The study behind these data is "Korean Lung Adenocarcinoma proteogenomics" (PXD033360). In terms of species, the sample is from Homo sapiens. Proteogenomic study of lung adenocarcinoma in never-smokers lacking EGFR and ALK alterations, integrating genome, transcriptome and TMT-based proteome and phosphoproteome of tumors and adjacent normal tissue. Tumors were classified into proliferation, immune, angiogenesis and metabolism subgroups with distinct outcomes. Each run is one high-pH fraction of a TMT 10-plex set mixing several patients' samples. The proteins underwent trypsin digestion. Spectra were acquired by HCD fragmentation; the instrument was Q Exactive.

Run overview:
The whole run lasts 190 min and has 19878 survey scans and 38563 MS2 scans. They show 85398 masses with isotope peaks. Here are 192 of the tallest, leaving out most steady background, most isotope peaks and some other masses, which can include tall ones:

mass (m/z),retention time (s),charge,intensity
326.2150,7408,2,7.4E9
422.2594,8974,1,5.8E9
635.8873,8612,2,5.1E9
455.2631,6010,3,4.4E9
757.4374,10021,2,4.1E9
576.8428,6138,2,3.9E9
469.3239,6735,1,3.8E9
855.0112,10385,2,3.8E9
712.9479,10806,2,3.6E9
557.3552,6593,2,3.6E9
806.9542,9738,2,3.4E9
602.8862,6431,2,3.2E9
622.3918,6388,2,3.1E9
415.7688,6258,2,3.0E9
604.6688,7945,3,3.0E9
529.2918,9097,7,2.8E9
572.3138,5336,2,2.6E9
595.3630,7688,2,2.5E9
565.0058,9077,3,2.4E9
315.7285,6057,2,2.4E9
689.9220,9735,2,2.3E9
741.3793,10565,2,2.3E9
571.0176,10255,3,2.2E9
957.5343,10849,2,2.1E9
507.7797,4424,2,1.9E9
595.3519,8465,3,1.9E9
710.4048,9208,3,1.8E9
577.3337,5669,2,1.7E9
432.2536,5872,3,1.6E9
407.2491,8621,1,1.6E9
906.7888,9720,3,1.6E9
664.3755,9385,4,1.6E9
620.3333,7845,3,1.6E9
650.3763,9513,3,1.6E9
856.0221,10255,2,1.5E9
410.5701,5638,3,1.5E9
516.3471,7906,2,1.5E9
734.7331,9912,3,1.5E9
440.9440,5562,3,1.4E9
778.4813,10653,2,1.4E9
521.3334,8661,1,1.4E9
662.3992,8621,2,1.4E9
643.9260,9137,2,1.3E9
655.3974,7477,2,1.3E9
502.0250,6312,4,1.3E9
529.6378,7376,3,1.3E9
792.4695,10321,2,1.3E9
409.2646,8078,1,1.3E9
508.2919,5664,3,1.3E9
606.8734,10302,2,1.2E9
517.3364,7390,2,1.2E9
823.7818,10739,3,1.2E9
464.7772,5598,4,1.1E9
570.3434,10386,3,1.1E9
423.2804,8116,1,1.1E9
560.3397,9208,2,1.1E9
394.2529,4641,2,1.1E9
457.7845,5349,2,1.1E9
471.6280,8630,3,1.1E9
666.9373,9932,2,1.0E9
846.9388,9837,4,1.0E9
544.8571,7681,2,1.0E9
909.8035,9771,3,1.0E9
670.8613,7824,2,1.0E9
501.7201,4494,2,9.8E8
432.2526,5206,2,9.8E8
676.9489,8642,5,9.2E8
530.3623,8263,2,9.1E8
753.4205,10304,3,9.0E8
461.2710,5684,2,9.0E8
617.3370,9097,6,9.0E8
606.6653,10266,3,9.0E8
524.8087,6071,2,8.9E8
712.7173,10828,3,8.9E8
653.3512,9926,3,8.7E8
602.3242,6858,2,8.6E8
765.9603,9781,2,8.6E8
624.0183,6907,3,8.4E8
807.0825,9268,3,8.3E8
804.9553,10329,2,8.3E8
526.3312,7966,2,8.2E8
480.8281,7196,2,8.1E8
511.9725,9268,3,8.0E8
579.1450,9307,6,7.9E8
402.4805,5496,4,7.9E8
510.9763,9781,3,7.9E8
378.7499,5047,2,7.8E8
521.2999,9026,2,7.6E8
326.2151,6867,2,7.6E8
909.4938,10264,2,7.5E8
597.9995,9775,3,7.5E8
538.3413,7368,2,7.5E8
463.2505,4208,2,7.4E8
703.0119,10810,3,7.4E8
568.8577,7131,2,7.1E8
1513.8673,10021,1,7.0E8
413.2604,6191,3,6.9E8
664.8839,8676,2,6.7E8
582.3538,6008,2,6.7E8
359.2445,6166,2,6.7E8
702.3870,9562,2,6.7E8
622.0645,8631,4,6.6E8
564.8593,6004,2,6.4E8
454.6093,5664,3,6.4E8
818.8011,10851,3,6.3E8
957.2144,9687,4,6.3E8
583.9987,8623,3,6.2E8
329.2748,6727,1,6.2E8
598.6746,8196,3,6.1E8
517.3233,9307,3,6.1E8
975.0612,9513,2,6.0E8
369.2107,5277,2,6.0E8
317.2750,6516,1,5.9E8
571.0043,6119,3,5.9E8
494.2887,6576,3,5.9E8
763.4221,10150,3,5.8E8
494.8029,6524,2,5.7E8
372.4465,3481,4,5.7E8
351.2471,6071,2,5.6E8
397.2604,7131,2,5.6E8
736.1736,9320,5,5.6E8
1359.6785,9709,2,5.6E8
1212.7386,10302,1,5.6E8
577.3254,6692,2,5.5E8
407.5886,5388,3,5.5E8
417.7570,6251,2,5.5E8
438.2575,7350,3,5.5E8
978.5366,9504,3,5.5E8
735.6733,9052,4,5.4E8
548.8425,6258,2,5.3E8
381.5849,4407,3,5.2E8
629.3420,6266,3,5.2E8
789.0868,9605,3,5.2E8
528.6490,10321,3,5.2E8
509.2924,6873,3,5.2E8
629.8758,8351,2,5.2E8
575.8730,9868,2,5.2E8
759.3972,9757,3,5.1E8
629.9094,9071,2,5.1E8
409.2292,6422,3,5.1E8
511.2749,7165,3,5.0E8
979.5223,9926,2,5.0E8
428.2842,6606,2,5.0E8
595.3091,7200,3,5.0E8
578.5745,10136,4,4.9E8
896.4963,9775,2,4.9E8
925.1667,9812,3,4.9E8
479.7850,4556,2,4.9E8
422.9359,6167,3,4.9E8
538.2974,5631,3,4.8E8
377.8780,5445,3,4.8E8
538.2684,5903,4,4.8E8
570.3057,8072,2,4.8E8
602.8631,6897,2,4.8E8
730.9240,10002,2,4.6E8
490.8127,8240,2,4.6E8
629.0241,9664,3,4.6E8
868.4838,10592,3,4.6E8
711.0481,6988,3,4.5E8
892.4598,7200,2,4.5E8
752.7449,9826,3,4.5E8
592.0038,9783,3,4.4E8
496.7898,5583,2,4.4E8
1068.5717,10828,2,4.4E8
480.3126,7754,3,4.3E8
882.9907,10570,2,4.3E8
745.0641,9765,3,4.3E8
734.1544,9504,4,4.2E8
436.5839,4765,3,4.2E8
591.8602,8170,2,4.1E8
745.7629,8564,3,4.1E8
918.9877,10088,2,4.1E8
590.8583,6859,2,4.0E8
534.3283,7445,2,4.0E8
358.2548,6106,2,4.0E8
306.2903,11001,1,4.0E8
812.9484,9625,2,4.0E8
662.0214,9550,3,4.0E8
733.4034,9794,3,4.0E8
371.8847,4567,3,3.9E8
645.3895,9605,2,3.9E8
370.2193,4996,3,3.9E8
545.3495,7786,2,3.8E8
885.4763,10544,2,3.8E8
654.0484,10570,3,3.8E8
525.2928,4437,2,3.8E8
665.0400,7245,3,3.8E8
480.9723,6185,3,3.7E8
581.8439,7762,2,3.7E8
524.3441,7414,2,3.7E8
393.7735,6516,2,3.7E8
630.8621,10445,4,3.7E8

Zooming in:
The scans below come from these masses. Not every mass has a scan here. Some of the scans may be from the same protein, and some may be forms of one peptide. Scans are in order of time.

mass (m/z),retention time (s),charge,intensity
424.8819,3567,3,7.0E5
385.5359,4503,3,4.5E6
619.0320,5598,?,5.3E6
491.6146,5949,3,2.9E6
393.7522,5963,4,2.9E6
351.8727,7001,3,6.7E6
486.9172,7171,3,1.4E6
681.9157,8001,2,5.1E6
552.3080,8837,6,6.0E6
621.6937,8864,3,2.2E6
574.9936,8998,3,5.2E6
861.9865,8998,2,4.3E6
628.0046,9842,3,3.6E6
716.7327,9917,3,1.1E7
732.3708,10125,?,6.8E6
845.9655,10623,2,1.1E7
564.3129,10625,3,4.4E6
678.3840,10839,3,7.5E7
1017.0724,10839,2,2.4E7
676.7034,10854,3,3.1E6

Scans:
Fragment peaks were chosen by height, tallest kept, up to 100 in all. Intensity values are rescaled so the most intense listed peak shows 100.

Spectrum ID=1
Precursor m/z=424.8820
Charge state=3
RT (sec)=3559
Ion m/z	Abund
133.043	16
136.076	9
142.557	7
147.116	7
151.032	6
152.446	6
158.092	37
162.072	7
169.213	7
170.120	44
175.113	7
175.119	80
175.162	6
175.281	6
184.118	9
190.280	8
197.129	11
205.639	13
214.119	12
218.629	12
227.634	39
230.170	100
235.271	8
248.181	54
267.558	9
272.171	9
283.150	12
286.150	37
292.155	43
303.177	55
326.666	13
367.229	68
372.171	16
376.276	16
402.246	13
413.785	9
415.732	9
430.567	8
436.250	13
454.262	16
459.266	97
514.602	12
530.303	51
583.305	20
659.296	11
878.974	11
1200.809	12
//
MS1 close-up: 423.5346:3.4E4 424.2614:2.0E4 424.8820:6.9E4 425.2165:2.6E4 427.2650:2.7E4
What it could be:
* (tmt)-HSEC(cam)AGVGAR [near certain, 99%]
Peak annotations: 175.119: y1, 303.177: y3, 402.246: y4, 459.266: y5, 530.303: y6, 367.229: b1, 184.118: b1²⁺, 454.262: b2, 227.634: b2²⁺, 583.305: b3, 292.155: b3²⁺, 372.171: b4²⁺, 158.092: y1-NH3, 286.150: y3-NH3, 436.250: b2-H2O, 218.629: b2-H2O²⁺, 283.150: b3-H2O²⁺, 214.119: int(GVG), 133.043: immonium C(cam), 230.170: cleaved tag

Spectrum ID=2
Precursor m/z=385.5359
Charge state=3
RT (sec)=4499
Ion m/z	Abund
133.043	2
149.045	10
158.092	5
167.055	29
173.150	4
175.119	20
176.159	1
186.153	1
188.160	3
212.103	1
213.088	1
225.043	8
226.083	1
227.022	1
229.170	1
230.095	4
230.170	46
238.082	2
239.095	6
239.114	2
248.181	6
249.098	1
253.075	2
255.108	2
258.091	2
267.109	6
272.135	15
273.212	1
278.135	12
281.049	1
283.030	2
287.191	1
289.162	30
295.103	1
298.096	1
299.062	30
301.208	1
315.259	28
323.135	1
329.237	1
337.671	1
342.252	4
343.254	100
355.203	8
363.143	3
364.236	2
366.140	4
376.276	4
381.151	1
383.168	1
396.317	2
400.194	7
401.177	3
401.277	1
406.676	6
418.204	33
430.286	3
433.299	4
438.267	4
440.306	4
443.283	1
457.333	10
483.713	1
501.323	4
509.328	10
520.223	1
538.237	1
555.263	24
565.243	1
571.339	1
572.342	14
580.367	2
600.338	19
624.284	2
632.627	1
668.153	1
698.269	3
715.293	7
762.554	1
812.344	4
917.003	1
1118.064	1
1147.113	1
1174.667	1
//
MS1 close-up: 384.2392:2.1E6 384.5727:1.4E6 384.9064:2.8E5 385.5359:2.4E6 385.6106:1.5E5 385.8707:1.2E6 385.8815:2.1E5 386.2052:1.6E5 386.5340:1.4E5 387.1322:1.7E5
What it could be:
* (tmt)-LPC(cam)HENR [near certain, 99%]
Peak annotations: 175.119: y1, 289.162: y2, 418.204: y3, 555.263: y4, 278.135: y4²⁺, 715.293: y5, 812.344: y6, 406.676: y6²⁺, 343.254: b1, 440.306: b2, 600.338: b3, 158.092: y1-NH3, 272.135: y2-NH3, 400.194: y3-H2O, 401.177: y3-NH3, 538.237: y4-NH3, 698.269: y5-NH3, 315.259: a1, 572.342: a3, 230.095: int(PC(cam)-CO), 239.114: int(HE-CO), 249.098: int(HE-H2O), 258.091: int(PC(cam)), 267.109: int(HE), 298.096: int(C(cam)H), 363.143: int(HEN-H2O), 381.151: int(HEN), 133.043: immonium C(cam), 230.170: cleaved tag

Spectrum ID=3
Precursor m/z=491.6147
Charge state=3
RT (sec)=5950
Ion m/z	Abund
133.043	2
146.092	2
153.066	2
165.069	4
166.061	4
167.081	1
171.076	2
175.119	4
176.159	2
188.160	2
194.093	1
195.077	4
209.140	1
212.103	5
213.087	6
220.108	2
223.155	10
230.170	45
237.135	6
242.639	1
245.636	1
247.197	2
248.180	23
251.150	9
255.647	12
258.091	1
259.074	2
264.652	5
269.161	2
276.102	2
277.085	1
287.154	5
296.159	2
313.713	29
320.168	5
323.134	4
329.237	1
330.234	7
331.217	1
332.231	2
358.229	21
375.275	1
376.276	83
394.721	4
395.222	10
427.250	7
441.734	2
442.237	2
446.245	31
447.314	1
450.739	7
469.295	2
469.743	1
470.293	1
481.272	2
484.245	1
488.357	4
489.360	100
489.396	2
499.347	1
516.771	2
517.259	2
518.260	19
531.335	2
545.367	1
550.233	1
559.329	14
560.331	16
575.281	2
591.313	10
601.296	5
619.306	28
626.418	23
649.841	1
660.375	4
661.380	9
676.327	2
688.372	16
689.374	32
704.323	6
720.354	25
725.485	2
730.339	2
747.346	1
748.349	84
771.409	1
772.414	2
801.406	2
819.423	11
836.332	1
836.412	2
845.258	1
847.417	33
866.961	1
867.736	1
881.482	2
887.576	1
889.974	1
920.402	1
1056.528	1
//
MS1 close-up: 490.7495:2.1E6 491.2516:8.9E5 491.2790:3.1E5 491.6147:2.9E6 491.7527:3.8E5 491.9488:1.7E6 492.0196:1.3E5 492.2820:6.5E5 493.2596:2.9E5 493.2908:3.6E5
What it could be:
* (tmt)-QC(cam)TEVHLK(tmt) [near certain, 99%]
Peak annotations: 376.276: y1, 489.360: y2, 626.418: y3, 313.713: y3²⁺, 725.485: y4, 358.229: b1, 518.260: b2, 619.306: b3, 748.349: b4, 847.417: b5, 601.296: b3-H2O, 730.339: b4-H2O, 330.234: a1, 591.313: a3, 720.354: a4, 819.423: a5, 209.140: int(VH-CO), 223.155: int(HL-CO), 237.135: int(VH), 251.150: int(HL), 133.043: immonium C(cam), 230.170: cleaved tag

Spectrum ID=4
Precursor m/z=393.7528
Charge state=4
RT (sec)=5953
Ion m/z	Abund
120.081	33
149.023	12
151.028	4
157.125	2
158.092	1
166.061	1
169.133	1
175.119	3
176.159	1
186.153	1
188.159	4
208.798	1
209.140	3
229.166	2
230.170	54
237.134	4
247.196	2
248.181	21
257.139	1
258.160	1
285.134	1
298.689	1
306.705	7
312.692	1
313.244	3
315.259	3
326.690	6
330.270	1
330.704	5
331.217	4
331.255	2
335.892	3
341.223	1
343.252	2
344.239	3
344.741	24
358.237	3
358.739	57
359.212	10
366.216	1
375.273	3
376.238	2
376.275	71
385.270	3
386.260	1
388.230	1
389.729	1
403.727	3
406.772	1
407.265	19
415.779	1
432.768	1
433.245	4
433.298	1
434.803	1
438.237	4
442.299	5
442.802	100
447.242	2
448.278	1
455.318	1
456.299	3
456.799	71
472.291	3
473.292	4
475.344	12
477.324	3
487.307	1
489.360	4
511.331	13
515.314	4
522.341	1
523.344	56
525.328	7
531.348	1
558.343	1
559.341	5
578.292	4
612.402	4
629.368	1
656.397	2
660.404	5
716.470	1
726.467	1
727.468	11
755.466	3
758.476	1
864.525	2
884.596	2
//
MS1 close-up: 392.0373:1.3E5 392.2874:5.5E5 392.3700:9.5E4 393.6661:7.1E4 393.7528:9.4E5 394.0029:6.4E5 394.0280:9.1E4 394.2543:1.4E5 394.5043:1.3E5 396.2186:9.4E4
What it could be:
* (tmt)-EK(tmt)PVHFK(tmt) [near certain, 99%]
Peak annotations: 376.275: y1, 523.344: y2, 660.404: y3, 330.704: y3²⁺, 359.212: b1, 716.470: b2, 358.739: b2²⁺, 407.265: b3²⁺, 456.799: b4²⁺, 525.328: b5²⁺, 331.217: a1, 209.140: int(VH-CO), 237.134: int(VH), 257.139: int(HF-CO), 285.134: int(HF), 455.318: int(K(tmt)P), 120.081: immonium F, 230.170: cleaved tag

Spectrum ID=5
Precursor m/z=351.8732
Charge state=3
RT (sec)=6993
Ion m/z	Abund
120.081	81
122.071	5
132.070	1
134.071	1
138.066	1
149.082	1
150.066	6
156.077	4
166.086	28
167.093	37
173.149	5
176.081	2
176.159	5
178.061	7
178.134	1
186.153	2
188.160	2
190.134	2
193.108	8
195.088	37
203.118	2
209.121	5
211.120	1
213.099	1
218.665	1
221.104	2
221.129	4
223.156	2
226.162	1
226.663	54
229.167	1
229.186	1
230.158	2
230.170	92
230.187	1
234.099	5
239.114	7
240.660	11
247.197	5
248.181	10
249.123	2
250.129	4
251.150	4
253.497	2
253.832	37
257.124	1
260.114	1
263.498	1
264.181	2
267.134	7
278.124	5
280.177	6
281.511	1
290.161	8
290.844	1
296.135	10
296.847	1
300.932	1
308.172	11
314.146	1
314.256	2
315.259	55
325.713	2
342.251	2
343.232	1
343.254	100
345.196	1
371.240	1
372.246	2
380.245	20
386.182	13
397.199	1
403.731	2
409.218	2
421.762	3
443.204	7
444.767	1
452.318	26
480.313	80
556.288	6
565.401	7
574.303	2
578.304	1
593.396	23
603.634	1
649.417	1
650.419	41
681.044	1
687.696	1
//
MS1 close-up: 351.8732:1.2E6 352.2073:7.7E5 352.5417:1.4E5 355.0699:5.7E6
What it could be:
* (tmt)-LHLGHTF [very likely, 95%]
Peak annotations: 166.086: y1, 267.134: y2, 574.303: y5, 343.254: b1, 480.313: b2, 240.660: b2²⁺, 593.396: b3, 650.419: b4, 325.713: b4²⁺, 444.767: b6²⁺, 249.123: y2-H2O, 386.182: y3-H2O, 443.204: y4-H2O, 556.288: y5-H2O, 315.259: a1, 452.318: a2, 565.401: a3, 167.093: int(GH-CO), 195.088: int(GH), 211.120: int(HT-CO), 221.104: int(HT-H2O), 223.156: int(HL-CO), 239.114: int(HT), 251.150: int(HL), 278.124: int(GHT-H2O), 296.135: int(GHT), 308.172: int(HLG), 409.218: int(LGHT), 120.081: immonium F, 230.170: cleaved tag

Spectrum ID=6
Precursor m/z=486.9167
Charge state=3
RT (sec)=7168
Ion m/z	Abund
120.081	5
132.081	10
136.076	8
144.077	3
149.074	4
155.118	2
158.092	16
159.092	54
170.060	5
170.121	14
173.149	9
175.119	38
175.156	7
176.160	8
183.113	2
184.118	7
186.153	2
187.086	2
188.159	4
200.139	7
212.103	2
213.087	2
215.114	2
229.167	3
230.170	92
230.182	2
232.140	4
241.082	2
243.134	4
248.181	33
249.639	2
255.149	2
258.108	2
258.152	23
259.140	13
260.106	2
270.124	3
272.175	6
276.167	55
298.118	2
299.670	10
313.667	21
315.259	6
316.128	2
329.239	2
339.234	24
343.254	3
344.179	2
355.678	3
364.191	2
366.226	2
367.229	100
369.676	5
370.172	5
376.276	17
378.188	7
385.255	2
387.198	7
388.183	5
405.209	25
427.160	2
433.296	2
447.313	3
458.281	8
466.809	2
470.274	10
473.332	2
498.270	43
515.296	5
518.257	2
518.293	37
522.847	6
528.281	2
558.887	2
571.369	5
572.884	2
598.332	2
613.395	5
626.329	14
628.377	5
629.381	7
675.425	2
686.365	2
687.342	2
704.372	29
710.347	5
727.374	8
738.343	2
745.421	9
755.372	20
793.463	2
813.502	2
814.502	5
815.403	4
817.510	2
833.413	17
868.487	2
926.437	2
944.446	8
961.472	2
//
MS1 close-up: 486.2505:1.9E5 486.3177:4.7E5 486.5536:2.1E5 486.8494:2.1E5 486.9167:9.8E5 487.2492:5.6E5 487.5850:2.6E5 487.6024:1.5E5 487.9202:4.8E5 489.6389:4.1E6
What it could be:
* (tmt)-HMQEWLETR [near certain, 99%]
Peak annotations: 175.119: y1, 276.167: y2, 405.209: y3, 518.293: y4, 704.372: y5, 833.413: y6, 961.472: y7, 367.229: b1, 184.118: b1²⁺, 498.270: b2, 249.639: b2²⁺, 626.329: b3, 313.667: b3²⁺, 755.372: b4, 378.188: b4²⁺, 158.092: y1-NH3, 259.140: y2-NH3, 387.198: y3-H2O, 388.183: y3-NH3, 686.365: y5-H2O, 687.342: y5-NH3, 344.179: y5-NH3²⁺, 815.403: y6-H2O, 944.446: y7-NH3, 738.343: b4-NH3, 369.676: b4-NH3²⁺, 339.234: a1, 470.274: a2, 598.332: a3, 727.374: a4, 243.134: int(LE), 258.108: int(QE), 260.106: int(MQ), 298.118: int(EW-H2O), 316.128: int(EW), 159.092: immonium W, 230.170: cleaved tag

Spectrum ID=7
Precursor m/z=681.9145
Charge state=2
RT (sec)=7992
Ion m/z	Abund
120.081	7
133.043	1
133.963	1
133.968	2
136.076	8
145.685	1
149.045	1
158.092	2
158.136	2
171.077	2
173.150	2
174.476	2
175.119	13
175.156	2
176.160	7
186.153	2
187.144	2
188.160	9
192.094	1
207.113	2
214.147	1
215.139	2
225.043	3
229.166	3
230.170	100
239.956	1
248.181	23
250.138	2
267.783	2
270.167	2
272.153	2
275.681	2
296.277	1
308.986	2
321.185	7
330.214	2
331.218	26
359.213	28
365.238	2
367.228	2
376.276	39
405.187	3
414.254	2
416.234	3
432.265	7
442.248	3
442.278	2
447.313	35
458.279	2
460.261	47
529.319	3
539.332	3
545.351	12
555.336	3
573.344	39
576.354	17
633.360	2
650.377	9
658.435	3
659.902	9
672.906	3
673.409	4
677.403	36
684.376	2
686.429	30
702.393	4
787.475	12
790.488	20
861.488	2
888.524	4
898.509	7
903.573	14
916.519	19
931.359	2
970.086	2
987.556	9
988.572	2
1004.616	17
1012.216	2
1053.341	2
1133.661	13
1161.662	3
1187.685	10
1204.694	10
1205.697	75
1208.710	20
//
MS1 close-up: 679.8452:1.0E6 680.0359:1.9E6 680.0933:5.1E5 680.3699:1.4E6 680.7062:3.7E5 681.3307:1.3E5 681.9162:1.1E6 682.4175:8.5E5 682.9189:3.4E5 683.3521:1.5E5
What it could be:
* (tmt)-ETLLTEAK(tmt) [near certain, 99%]
Peak annotations: 376.276: y1, 447.313: y2, 576.354: y3, 677.403: y4, 790.488: y5, 903.573: y6, 1004.616: y7, 359.213: b1, 460.261: b2, 573.344: b3, 686.429: b4, 787.475: b5, 916.519: b6, 987.556: b7, 442.248: b2-H2O, 555.336: b3-H2O, 898.509: b6-H2O, 331.218: a1, 432.265: a2, 545.351: a3, 658.435: a4, 888.524: a6, 672.906: precursor-H2O²⁺, 673.409: precursor-NH3²⁺, 187.144: int(TL-CO), 215.139: int(TL), 230.170: cleaved tag

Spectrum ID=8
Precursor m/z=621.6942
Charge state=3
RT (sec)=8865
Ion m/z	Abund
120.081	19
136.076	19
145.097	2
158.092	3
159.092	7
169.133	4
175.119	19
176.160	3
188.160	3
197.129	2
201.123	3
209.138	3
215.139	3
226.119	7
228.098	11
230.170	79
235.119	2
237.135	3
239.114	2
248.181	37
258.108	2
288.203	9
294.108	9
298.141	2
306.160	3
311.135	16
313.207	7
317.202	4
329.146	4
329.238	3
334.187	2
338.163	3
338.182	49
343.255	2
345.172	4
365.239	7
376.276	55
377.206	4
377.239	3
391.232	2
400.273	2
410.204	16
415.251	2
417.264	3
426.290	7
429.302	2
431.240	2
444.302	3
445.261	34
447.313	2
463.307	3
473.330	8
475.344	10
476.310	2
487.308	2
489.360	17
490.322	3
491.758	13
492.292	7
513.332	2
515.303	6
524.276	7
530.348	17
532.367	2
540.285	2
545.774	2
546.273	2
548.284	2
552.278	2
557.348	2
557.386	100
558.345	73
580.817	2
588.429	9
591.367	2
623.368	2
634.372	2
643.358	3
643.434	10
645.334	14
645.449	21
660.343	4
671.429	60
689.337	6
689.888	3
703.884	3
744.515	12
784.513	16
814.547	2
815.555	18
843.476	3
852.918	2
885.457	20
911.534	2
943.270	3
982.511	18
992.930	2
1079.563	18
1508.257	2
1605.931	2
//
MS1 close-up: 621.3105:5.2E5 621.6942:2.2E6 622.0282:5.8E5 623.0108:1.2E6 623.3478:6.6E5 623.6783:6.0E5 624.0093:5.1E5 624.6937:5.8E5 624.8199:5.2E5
What it could be:
* (tmt)-SQLILPPPVHVDYR [near certain, 99%]
Peak annotations: 175.119: y1, 338.182: y2, 552.278: y4, 689.337: y5, 345.172: y5²⁺, 885.457: y7, 982.511: y8, 491.758: y8²⁺, 1079.563: y9, 540.285: y9²⁺, 317.202: b1, 445.261: b2, 558.345: b3, 671.429: b4, 784.513: b5, 158.092: y1-NH3, 417.264: a2, 530.348: a3, 643.434: a4, 334.187: int(PVH), 391.232: int(PPPV), 431.240: int(PPVH), 548.284: int(PVHVD), 645.334: int(PPVHVD), 136.076: immonium Y, 230.170: cleaved tag

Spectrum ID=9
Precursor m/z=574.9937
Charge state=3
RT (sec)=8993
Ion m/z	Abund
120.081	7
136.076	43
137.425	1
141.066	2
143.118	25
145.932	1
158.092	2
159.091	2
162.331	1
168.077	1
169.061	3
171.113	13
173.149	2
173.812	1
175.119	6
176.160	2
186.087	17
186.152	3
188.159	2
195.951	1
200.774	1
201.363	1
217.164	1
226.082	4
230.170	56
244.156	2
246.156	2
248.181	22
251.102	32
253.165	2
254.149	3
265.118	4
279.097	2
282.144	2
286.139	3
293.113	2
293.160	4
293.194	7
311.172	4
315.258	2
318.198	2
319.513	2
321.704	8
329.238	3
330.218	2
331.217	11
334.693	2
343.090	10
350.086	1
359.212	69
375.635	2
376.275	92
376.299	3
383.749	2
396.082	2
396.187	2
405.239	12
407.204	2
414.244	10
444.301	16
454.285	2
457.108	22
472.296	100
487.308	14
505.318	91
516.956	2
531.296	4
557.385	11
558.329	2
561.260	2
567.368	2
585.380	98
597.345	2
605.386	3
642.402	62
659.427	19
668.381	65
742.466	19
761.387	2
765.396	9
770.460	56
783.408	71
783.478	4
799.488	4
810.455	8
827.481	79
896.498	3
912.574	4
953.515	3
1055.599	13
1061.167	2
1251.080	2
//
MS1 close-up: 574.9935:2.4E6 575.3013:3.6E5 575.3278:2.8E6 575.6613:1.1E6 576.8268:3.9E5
What it could be:
* (tmt)-ELLGQGIDYEK(tmt) [near certain, 99%]
Peak annotations: 376.275: y1, 505.318: y2, 253.165: y2²⁺, 668.381: y3, 334.693: y3²⁺, 783.408: y4, 896.498: y5, 953.515: y6, 359.212: b1, 472.296: b2, 585.380: b3, 642.402: b4, 770.460: b5, 827.481: b6, 1055.599: b8, 487.308: y2-H2O, 244.156: y2-H2O²⁺, 765.396: y4-H2O, 454.285: b2-H2O, 567.368: b3-H2O, 810.455: b6-NH3, 331.217: a1, 444.301: a2, 557.385: a3, 742.466: a5, 799.488: a6, 143.118: int(LG-CO), 158.092: int(GQ-CO), 171.113: int(LG), 186.087: int(GQ), 251.102: int(DY-CO), 265.118: int(YE-CO), 279.097: int(DY), 286.139: int(GID), 293.113: int(YE), 136.076: immonium Y, 230.170: cleaved tag

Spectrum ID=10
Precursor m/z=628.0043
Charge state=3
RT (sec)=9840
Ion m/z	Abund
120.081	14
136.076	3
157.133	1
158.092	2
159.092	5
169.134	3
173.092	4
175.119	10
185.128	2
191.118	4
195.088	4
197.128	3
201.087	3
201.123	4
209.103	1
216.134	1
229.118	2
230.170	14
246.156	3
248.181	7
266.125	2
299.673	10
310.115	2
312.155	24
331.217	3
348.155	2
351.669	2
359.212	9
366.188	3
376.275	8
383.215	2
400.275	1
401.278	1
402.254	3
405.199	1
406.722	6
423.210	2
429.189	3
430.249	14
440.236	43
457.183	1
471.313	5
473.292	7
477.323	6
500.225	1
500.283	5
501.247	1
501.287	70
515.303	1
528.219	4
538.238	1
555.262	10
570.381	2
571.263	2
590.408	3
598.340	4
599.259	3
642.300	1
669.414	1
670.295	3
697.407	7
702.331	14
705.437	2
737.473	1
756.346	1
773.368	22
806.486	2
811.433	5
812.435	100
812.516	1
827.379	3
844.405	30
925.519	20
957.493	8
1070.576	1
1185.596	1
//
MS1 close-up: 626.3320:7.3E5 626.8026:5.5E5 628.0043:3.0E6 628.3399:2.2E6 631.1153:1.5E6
What it could be:
* (tmt)-EAAPVDLLAAFDGHAR [near certain, 99%]
Peak annotations: 175.119: y1, 246.156: y2, 383.215: y3, 440.236: y4, 555.262: y5, 702.331: y6, 351.669: y6²⁺, 773.368: y7, 844.405: y8, 957.493: y9, 1070.576: y10, 1185.596: y11, 359.212: b1, 430.249: b2, 501.287: b3, 598.340: b4, 697.407: b5, 812.435: b6, 925.519: b7, 158.092: y1-NH3, 366.188: y3-NH3, 423.210: y4-NH3, 538.238: y5-NH3, 756.346: y7-NH3, 827.379: y8-NH3, 331.217: a1, 402.254: a2, 473.292: a3, 669.414: a5, 157.133: int(LA-CO), 169.134: int(PV-CO), 185.128: int(LA), 195.088: int(GH), 197.128: int(PV), 201.123: int(DL-CO), 209.103: int(HA), 229.118: int(DL), 266.125: int(GHA), 310.115: int(DGH), 312.155: int(PVD), 457.183: int(FDGH), 120.081: immonium F, 230.170: cleaved tag

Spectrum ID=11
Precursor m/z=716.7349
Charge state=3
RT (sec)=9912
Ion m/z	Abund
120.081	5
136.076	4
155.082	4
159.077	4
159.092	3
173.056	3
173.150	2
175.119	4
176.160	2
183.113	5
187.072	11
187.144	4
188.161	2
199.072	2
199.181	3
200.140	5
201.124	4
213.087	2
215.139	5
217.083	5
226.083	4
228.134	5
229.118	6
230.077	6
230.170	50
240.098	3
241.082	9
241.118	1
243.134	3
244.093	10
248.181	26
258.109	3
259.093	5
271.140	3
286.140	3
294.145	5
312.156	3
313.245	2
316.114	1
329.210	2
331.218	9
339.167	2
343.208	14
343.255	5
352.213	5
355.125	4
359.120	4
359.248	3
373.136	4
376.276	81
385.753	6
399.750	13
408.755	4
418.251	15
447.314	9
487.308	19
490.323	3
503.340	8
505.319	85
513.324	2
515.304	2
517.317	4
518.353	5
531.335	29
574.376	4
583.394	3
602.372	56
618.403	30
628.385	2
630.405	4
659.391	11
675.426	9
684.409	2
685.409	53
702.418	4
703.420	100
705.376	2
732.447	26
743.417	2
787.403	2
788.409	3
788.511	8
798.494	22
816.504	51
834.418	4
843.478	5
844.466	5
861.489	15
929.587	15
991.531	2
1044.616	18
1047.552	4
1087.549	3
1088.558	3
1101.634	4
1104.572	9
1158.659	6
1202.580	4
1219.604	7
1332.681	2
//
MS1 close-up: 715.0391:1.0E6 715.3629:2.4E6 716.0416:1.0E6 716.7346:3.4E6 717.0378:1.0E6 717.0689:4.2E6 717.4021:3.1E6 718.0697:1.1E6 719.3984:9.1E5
What it could be:
* (tmt)-TSLATILDGGEENLEK(tmt) [near certain, 99%]
Peak annotations: 376.276: y1, 505.319: y2, 618.403: y3, 732.447: y4, 861.489: y5, 1047.552: y7, 1104.572: y8, 1219.604: y9, 1332.681: y10, 331.218: b1, 418.251: b2, 531.335: b3, 602.372: b4, 703.420: b5, 816.504: b6, 929.587: b7, 1044.616: b8, 1101.634: b9, 1158.659: b10, 359.248: y1-NH3, 487.308: y2-H2O, 843.478: y5-H2O, 844.466: y5-NH3, 1087.549: y8-NH3, 1202.580: y9-NH3, 513.324: b3-H2O, 685.409: b5-H2O, 798.494: b6-H2O, 503.340: a3, 574.376: a4, 675.426: a5, 788.511: a6, 159.077: int(GE-CO), 173.056: int(DG), 183.113: int(SL-H2O), 187.072: int(GE), 187.144: int(TI-CO), 200.140: int(NL-CO), 201.124: int(SL), 215.139: int(TI), 226.083: int(EN-H2O), 228.134: int(NL), 229.118: int(LD), 230.077: int(DGG), 241.082: int(EE-H2O), 243.134: int(LE), 244.093: int(EN), 259.093: int(EE), 286.140: int(LDG), 316.114: int(GEE), 355.125: int(EEN-H2O), 359.120: int(DGGE), 373.136: int(EEN), 230.170: cleaved tag, 1088.558: y8-NH3 isotope

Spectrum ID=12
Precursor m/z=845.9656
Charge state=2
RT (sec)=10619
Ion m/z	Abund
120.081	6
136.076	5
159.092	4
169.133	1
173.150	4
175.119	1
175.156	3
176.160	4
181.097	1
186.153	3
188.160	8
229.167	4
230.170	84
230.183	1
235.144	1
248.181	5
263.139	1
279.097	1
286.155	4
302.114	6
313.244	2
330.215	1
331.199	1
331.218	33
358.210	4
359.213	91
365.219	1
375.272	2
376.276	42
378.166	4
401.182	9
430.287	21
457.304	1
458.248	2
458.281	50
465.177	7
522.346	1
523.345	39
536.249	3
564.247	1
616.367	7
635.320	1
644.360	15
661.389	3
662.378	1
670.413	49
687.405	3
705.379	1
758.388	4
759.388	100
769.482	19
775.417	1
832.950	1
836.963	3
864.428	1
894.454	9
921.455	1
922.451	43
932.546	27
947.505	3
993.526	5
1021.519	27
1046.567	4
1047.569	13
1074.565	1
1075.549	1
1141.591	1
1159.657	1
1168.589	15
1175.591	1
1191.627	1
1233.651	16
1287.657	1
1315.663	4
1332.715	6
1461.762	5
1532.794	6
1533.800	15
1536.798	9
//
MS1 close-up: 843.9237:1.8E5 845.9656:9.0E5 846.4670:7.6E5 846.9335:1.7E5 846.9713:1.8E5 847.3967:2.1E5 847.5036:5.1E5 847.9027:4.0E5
What it could be:
* (tmt)-EVWDYVFFK(tmt) [near certain, 99%]
Peak annotations: 376.276: y1, 523.345: y2, 670.413: y3, 769.482: y4, 932.546: y5, 1047.569: y6, 1233.651: y7, 1332.715: y8, 359.213: b1, 458.281: b2, 644.360: b3, 759.388: b4, 922.451: b5, 1021.519: b6, 1168.589: b7, 1315.663: b8, 331.218: a1, 430.287: a2, 616.367: a3, 894.454: a5, 993.526: a6, 1287.657: a8, 836.963: precursor-H2O²⁺, 235.144: int(YV-CO), 263.139: int(YV), 279.097: int(DY), 286.155: int(VW), 302.114: int(WD), 378.166: int(DYV), 401.182: int(VWD), 465.177: int(WDY), 564.247: int(VWDY), 120.081: immonium F, 136.076: immonium Y, 159.092: immonium W, 230.170: cleaved tag

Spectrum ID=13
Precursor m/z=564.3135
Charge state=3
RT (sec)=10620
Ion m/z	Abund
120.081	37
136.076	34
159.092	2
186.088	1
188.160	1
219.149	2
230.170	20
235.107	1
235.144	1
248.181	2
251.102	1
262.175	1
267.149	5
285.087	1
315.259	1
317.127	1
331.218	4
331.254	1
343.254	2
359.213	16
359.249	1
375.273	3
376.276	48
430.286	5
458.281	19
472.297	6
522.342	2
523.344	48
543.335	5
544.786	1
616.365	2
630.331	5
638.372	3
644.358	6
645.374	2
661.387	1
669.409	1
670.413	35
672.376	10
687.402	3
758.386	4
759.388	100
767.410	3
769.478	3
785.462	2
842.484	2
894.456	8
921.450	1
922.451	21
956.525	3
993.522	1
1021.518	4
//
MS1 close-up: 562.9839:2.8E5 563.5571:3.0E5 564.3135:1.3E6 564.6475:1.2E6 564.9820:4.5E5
The same neutral mass as scan 12, at another charge and at about the same time. Recurring here: that scan's b3, b4, b5, b6, y1, y2, y3 and y4.
What it could be:
* (tmt)-EVWDYVFFK(tmt) [near certain, 99%]
Peak annotations: 376.276: y1, 523.344: y2, 262.175: y2²⁺, 670.413: y3, 769.478: y4, 359.213: b1, 458.281: b2, 644.358: b3, 759.388: b4, 922.451: b5, 1021.518: b6, 359.249: y1-NH3, 331.218: a1, 430.286: a2, 616.365: a3, 894.456: a5, 993.522: a6, 120.081: immonium F, 136.076: immonium Y, 159.092: immonium W, 230.170: cleaved tag
Probably co-isolated: (tmt)-LEAELGNMQGLVEDFK(tmt), 4+, precursor 563.56. Ions: 472.297: b2, 543.335: b3, 638.372: y3, 672.376: b4, 767.410: y4, 785.462: b5, 842.484: b6, 956.525: b7

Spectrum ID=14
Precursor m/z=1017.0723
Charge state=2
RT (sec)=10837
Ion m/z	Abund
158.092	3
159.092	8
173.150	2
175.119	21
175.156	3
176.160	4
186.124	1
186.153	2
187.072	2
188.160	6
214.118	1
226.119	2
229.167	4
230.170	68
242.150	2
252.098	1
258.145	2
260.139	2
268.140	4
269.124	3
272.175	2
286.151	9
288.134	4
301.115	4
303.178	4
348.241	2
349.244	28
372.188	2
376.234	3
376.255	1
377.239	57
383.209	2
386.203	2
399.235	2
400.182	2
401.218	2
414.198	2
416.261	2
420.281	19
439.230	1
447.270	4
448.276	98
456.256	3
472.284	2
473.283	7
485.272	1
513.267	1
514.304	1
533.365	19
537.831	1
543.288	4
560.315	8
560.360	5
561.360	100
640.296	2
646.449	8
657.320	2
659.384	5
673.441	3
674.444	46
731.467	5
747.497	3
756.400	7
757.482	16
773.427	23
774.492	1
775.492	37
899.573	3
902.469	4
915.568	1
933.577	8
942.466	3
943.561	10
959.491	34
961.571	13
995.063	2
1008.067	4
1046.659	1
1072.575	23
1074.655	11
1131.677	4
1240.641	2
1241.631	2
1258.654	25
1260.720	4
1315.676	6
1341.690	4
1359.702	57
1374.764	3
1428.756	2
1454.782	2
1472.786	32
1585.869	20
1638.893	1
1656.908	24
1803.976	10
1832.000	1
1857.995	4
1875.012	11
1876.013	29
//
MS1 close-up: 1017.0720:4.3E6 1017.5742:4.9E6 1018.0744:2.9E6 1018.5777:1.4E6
What it could be:
* (tmt)-FALITWIGENVSGLQR [near certain, 99%]
Peak annotations: 175.119: y1, 303.178: y2, 416.261: y3, 473.283: y4, 560.315: y5, 659.384: y6, 773.427: y7, 902.469: y8, 959.491: y9, 1072.575: y10, 1258.654: y11, 1359.702: y12, 1472.786: y13, 1585.869: y14, 1656.908: y15, 377.239: b1, 448.276: b2, 561.360: b3, 674.444: b4, 775.492: b5, 961.571: b6, 1074.655: b7, 1131.677: b8, 1260.720: b9, 1374.764: b10, 158.092: y1-NH3, 286.151: y2-NH3, 399.235: y3-NH3, 456.256: y4-NH3, 543.288: y5-NH3, 756.400: y7-NH3, 942.466: y9-NH3, 1240.641: y11-H2O, 1241.631: y11-NH3, 1341.690: y12-H2O, 1454.782: y13-H2O, 1638.893: y15-H2O, 757.482: b5-H2O, 943.561: b6-H2O, 349.244: a1, 420.281: a2, 533.365: a3, 646.449: a4, 747.497: a5, 933.577: a6, 1046.659: a7, 1008.067: precursor-H2O²⁺, 186.124: int(NV-CO), 187.072: int(GE), 214.118: int(NV), 242.150: int(LQ), 258.145: int(SGL), 260.139: int(TW-CO), 288.134: int(TW), 301.115: int(GEN), 383.209: int(ITW-H2O), 386.203: int(SGLQ), 400.182: int(GENV), 401.218: int(ITW), 414.198: int(IGEN), 514.304: int(LITW), 159.092: immonium W, 230.170: cleaved tag

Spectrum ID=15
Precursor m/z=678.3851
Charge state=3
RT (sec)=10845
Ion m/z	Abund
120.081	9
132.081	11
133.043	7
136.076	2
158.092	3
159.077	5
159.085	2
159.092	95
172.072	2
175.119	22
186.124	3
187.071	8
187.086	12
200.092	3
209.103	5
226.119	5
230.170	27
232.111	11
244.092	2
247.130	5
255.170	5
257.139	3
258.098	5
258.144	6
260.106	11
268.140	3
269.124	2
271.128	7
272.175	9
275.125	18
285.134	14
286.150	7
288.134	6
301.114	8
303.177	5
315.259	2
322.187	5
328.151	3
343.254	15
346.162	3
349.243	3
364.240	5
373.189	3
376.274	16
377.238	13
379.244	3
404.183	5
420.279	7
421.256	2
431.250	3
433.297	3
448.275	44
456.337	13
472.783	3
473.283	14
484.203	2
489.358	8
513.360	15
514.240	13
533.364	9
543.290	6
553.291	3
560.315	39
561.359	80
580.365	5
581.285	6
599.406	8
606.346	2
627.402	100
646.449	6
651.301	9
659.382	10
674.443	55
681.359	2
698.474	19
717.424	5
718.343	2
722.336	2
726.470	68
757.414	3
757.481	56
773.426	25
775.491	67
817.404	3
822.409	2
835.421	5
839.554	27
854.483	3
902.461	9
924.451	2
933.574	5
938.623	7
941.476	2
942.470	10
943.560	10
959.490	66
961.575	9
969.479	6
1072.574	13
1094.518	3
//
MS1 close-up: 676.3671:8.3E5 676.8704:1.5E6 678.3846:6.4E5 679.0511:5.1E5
The same neutral mass as scan 14, in a different charge state and at about the same time. Shared peaks include scan 14's y2, y4, y5, y6, y7, y8, y9 and y10.
What it could be:
* (tmt)-FALITWIGENVSGLQR [near certain, 99%]
Peak annotations: 175.119: y1, 303.177: y2, 473.283: y4, 560.315: y5, 659.382: y6, 773.426: y7, 902.461: y8, 959.490: y9, 1072.574: y10, 377.238: b1, 448.275: b2, 561.359: b3, 674.443: b4, 775.491: b5, 961.575: b6, 158.092: y1-NH3, 286.150: y2-NH3, 543.290: y5-NH3, 941.476: y9-H2O, 942.470: y9-NH3, 757.481: b5-H2O, 943.560: b6-H2O, 349.243: a1, 420.279: a2, 533.364: a3, 646.449: a4, 933.574: a6, 159.077: int(GE-CO), 187.071: int(GE), 244.092: int(EN), 258.144: int(SGL), 288.134: int(TW), 301.114: int(GEN), 120.081: immonium F, 159.092: immonium W, 230.170: cleaved tag

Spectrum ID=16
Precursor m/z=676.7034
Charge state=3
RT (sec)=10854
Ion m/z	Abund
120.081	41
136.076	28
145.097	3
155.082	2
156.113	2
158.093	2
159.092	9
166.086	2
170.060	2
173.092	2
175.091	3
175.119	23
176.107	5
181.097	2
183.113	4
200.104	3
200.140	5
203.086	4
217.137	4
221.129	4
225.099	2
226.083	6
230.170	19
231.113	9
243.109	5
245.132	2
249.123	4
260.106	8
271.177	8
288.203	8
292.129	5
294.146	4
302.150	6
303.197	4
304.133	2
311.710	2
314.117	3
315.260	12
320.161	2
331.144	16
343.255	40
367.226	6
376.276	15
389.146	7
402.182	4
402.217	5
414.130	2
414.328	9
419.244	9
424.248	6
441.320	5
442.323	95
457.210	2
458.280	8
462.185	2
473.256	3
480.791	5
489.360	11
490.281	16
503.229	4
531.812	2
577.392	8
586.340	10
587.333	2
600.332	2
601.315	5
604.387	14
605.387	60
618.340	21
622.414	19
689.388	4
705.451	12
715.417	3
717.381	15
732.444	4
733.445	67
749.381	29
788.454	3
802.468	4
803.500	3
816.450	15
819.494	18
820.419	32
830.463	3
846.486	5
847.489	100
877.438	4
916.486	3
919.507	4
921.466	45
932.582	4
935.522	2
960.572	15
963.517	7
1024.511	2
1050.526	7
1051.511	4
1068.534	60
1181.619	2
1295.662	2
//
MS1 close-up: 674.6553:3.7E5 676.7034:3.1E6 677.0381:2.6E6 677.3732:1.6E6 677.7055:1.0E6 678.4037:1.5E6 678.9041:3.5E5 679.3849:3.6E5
What it could be:
* (tmt)-LVYQNIFTAMQAMIR [near certain, 99%]
Peak annotations: 175.119: y1, 288.203: y2, 419.244: y3, 490.281: y4, 618.340: y5, 749.381: y6, 820.419: y7, 921.466: y8, 1068.534: y9, 1181.619: y10, 1295.662: y11, 343.255: b1, 442.323: b2, 605.387: b3, 733.445: b4, 847.489: b5, 960.572: b6, 158.093: y1-NH3, 271.177: y2-NH3, 402.217: y3-NH3, 473.256: y4-NH3, 601.315: y5-NH3, 1050.526: y9-H2O, 1051.511: y9-NH3, 830.463: b5-NH3, 315.260: a1, 414.328: a2, 577.392: a3, 705.451: a4, 819.494: a5, 932.582: a6, 145.097: int(TA-CO), 155.082: int(TA-H2O), 173.092: int(TA), 175.091: int(AM-CO), 200.104: int(QA), 203.086: int(AM), 217.137: int(MI-CO), 221.129: int(FT-CO), 231.113: int(FT-H2O), 243.109: int(QN), 245.132: int(MI), 249.123: int(FT), 260.106: int(MQ), 292.129: int(YQ), 302.150: int(FTA-H2O), 304.133: int(TAM), 320.161: int(FTA), 331.144: int(AMQ), 402.182: int(AMQA), 462.185: int(MQAM), 120.081: immonium F, 136.076: immonium Y, 230.170: cleaved tag

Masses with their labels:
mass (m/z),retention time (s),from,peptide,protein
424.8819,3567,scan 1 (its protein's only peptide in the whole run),(tmt)-HSEC(cam)AGVGAR,MEGF8 (rests on one peptide)
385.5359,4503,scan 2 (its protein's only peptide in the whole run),(tmt)-LPC(cam)HENR,FBLN1 (rests on one peptide)
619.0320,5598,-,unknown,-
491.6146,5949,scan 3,(tmt)-QC(cam)TEVHLK(tmt),AGO2
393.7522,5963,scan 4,(tmt)-EK(tmt)PVHFK(tmt),CCPG1
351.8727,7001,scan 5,(tmt)-LHLGHTF,LARS1
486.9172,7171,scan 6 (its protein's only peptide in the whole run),(tmt)-HMQEWLETR,ACYP1 (rests on one peptide)
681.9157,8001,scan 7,(tmt)-ETLLTEAK(tmt),CCPG1
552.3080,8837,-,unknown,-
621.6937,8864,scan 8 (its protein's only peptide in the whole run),(tmt)-SQLILPPPVHVDYR,GTF2H3 (rests on one peptide)
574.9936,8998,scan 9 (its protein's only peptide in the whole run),(tmt)-ELLGQGIDYEK(tmt),COMMD4 (rests on one peptide)
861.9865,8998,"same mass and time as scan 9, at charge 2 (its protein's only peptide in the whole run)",(tmt)-ELLGQGIDYEK(tmt),COMMD4 (rests on one peptide)
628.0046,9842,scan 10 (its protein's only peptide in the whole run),(tmt)-EAAPVDLLAAFDGHAR,ITPRIPL2 (rests on one peptide)
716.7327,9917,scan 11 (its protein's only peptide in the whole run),(tmt)-TSLATILDGGEENLEK(tmt),NELFCD (rests on one peptide)
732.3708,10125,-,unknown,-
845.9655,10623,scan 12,(tmt)-EVWDYVFFK(tmt),LARS1
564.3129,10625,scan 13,(tmt)-EVWDYVFFK(tmt),LARS1
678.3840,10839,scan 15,(tmt)-FALITWIGENVSGLQR,COTL1
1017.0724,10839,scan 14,(tmt)-FALITWIGENVSGLQR,COTL1
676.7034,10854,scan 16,(tmt)-LVYQNIFTAMQAMIR,GNA11 (or a close relative)

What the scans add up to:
- Scans 4 and 7: 2 peptides of Cell cycle progression protein 1 (CCPG1, Q9ULG6). These scans cover residues 373-380 and 595-601 of its 757 residues.
- Scans 5, 12 and 13: 2 peptides of Leucine--tRNA ligase, cytoplasmic (LARS1, Q9P2J5). These scans cover residues 59-65 and 633-641 of its 1176 residues.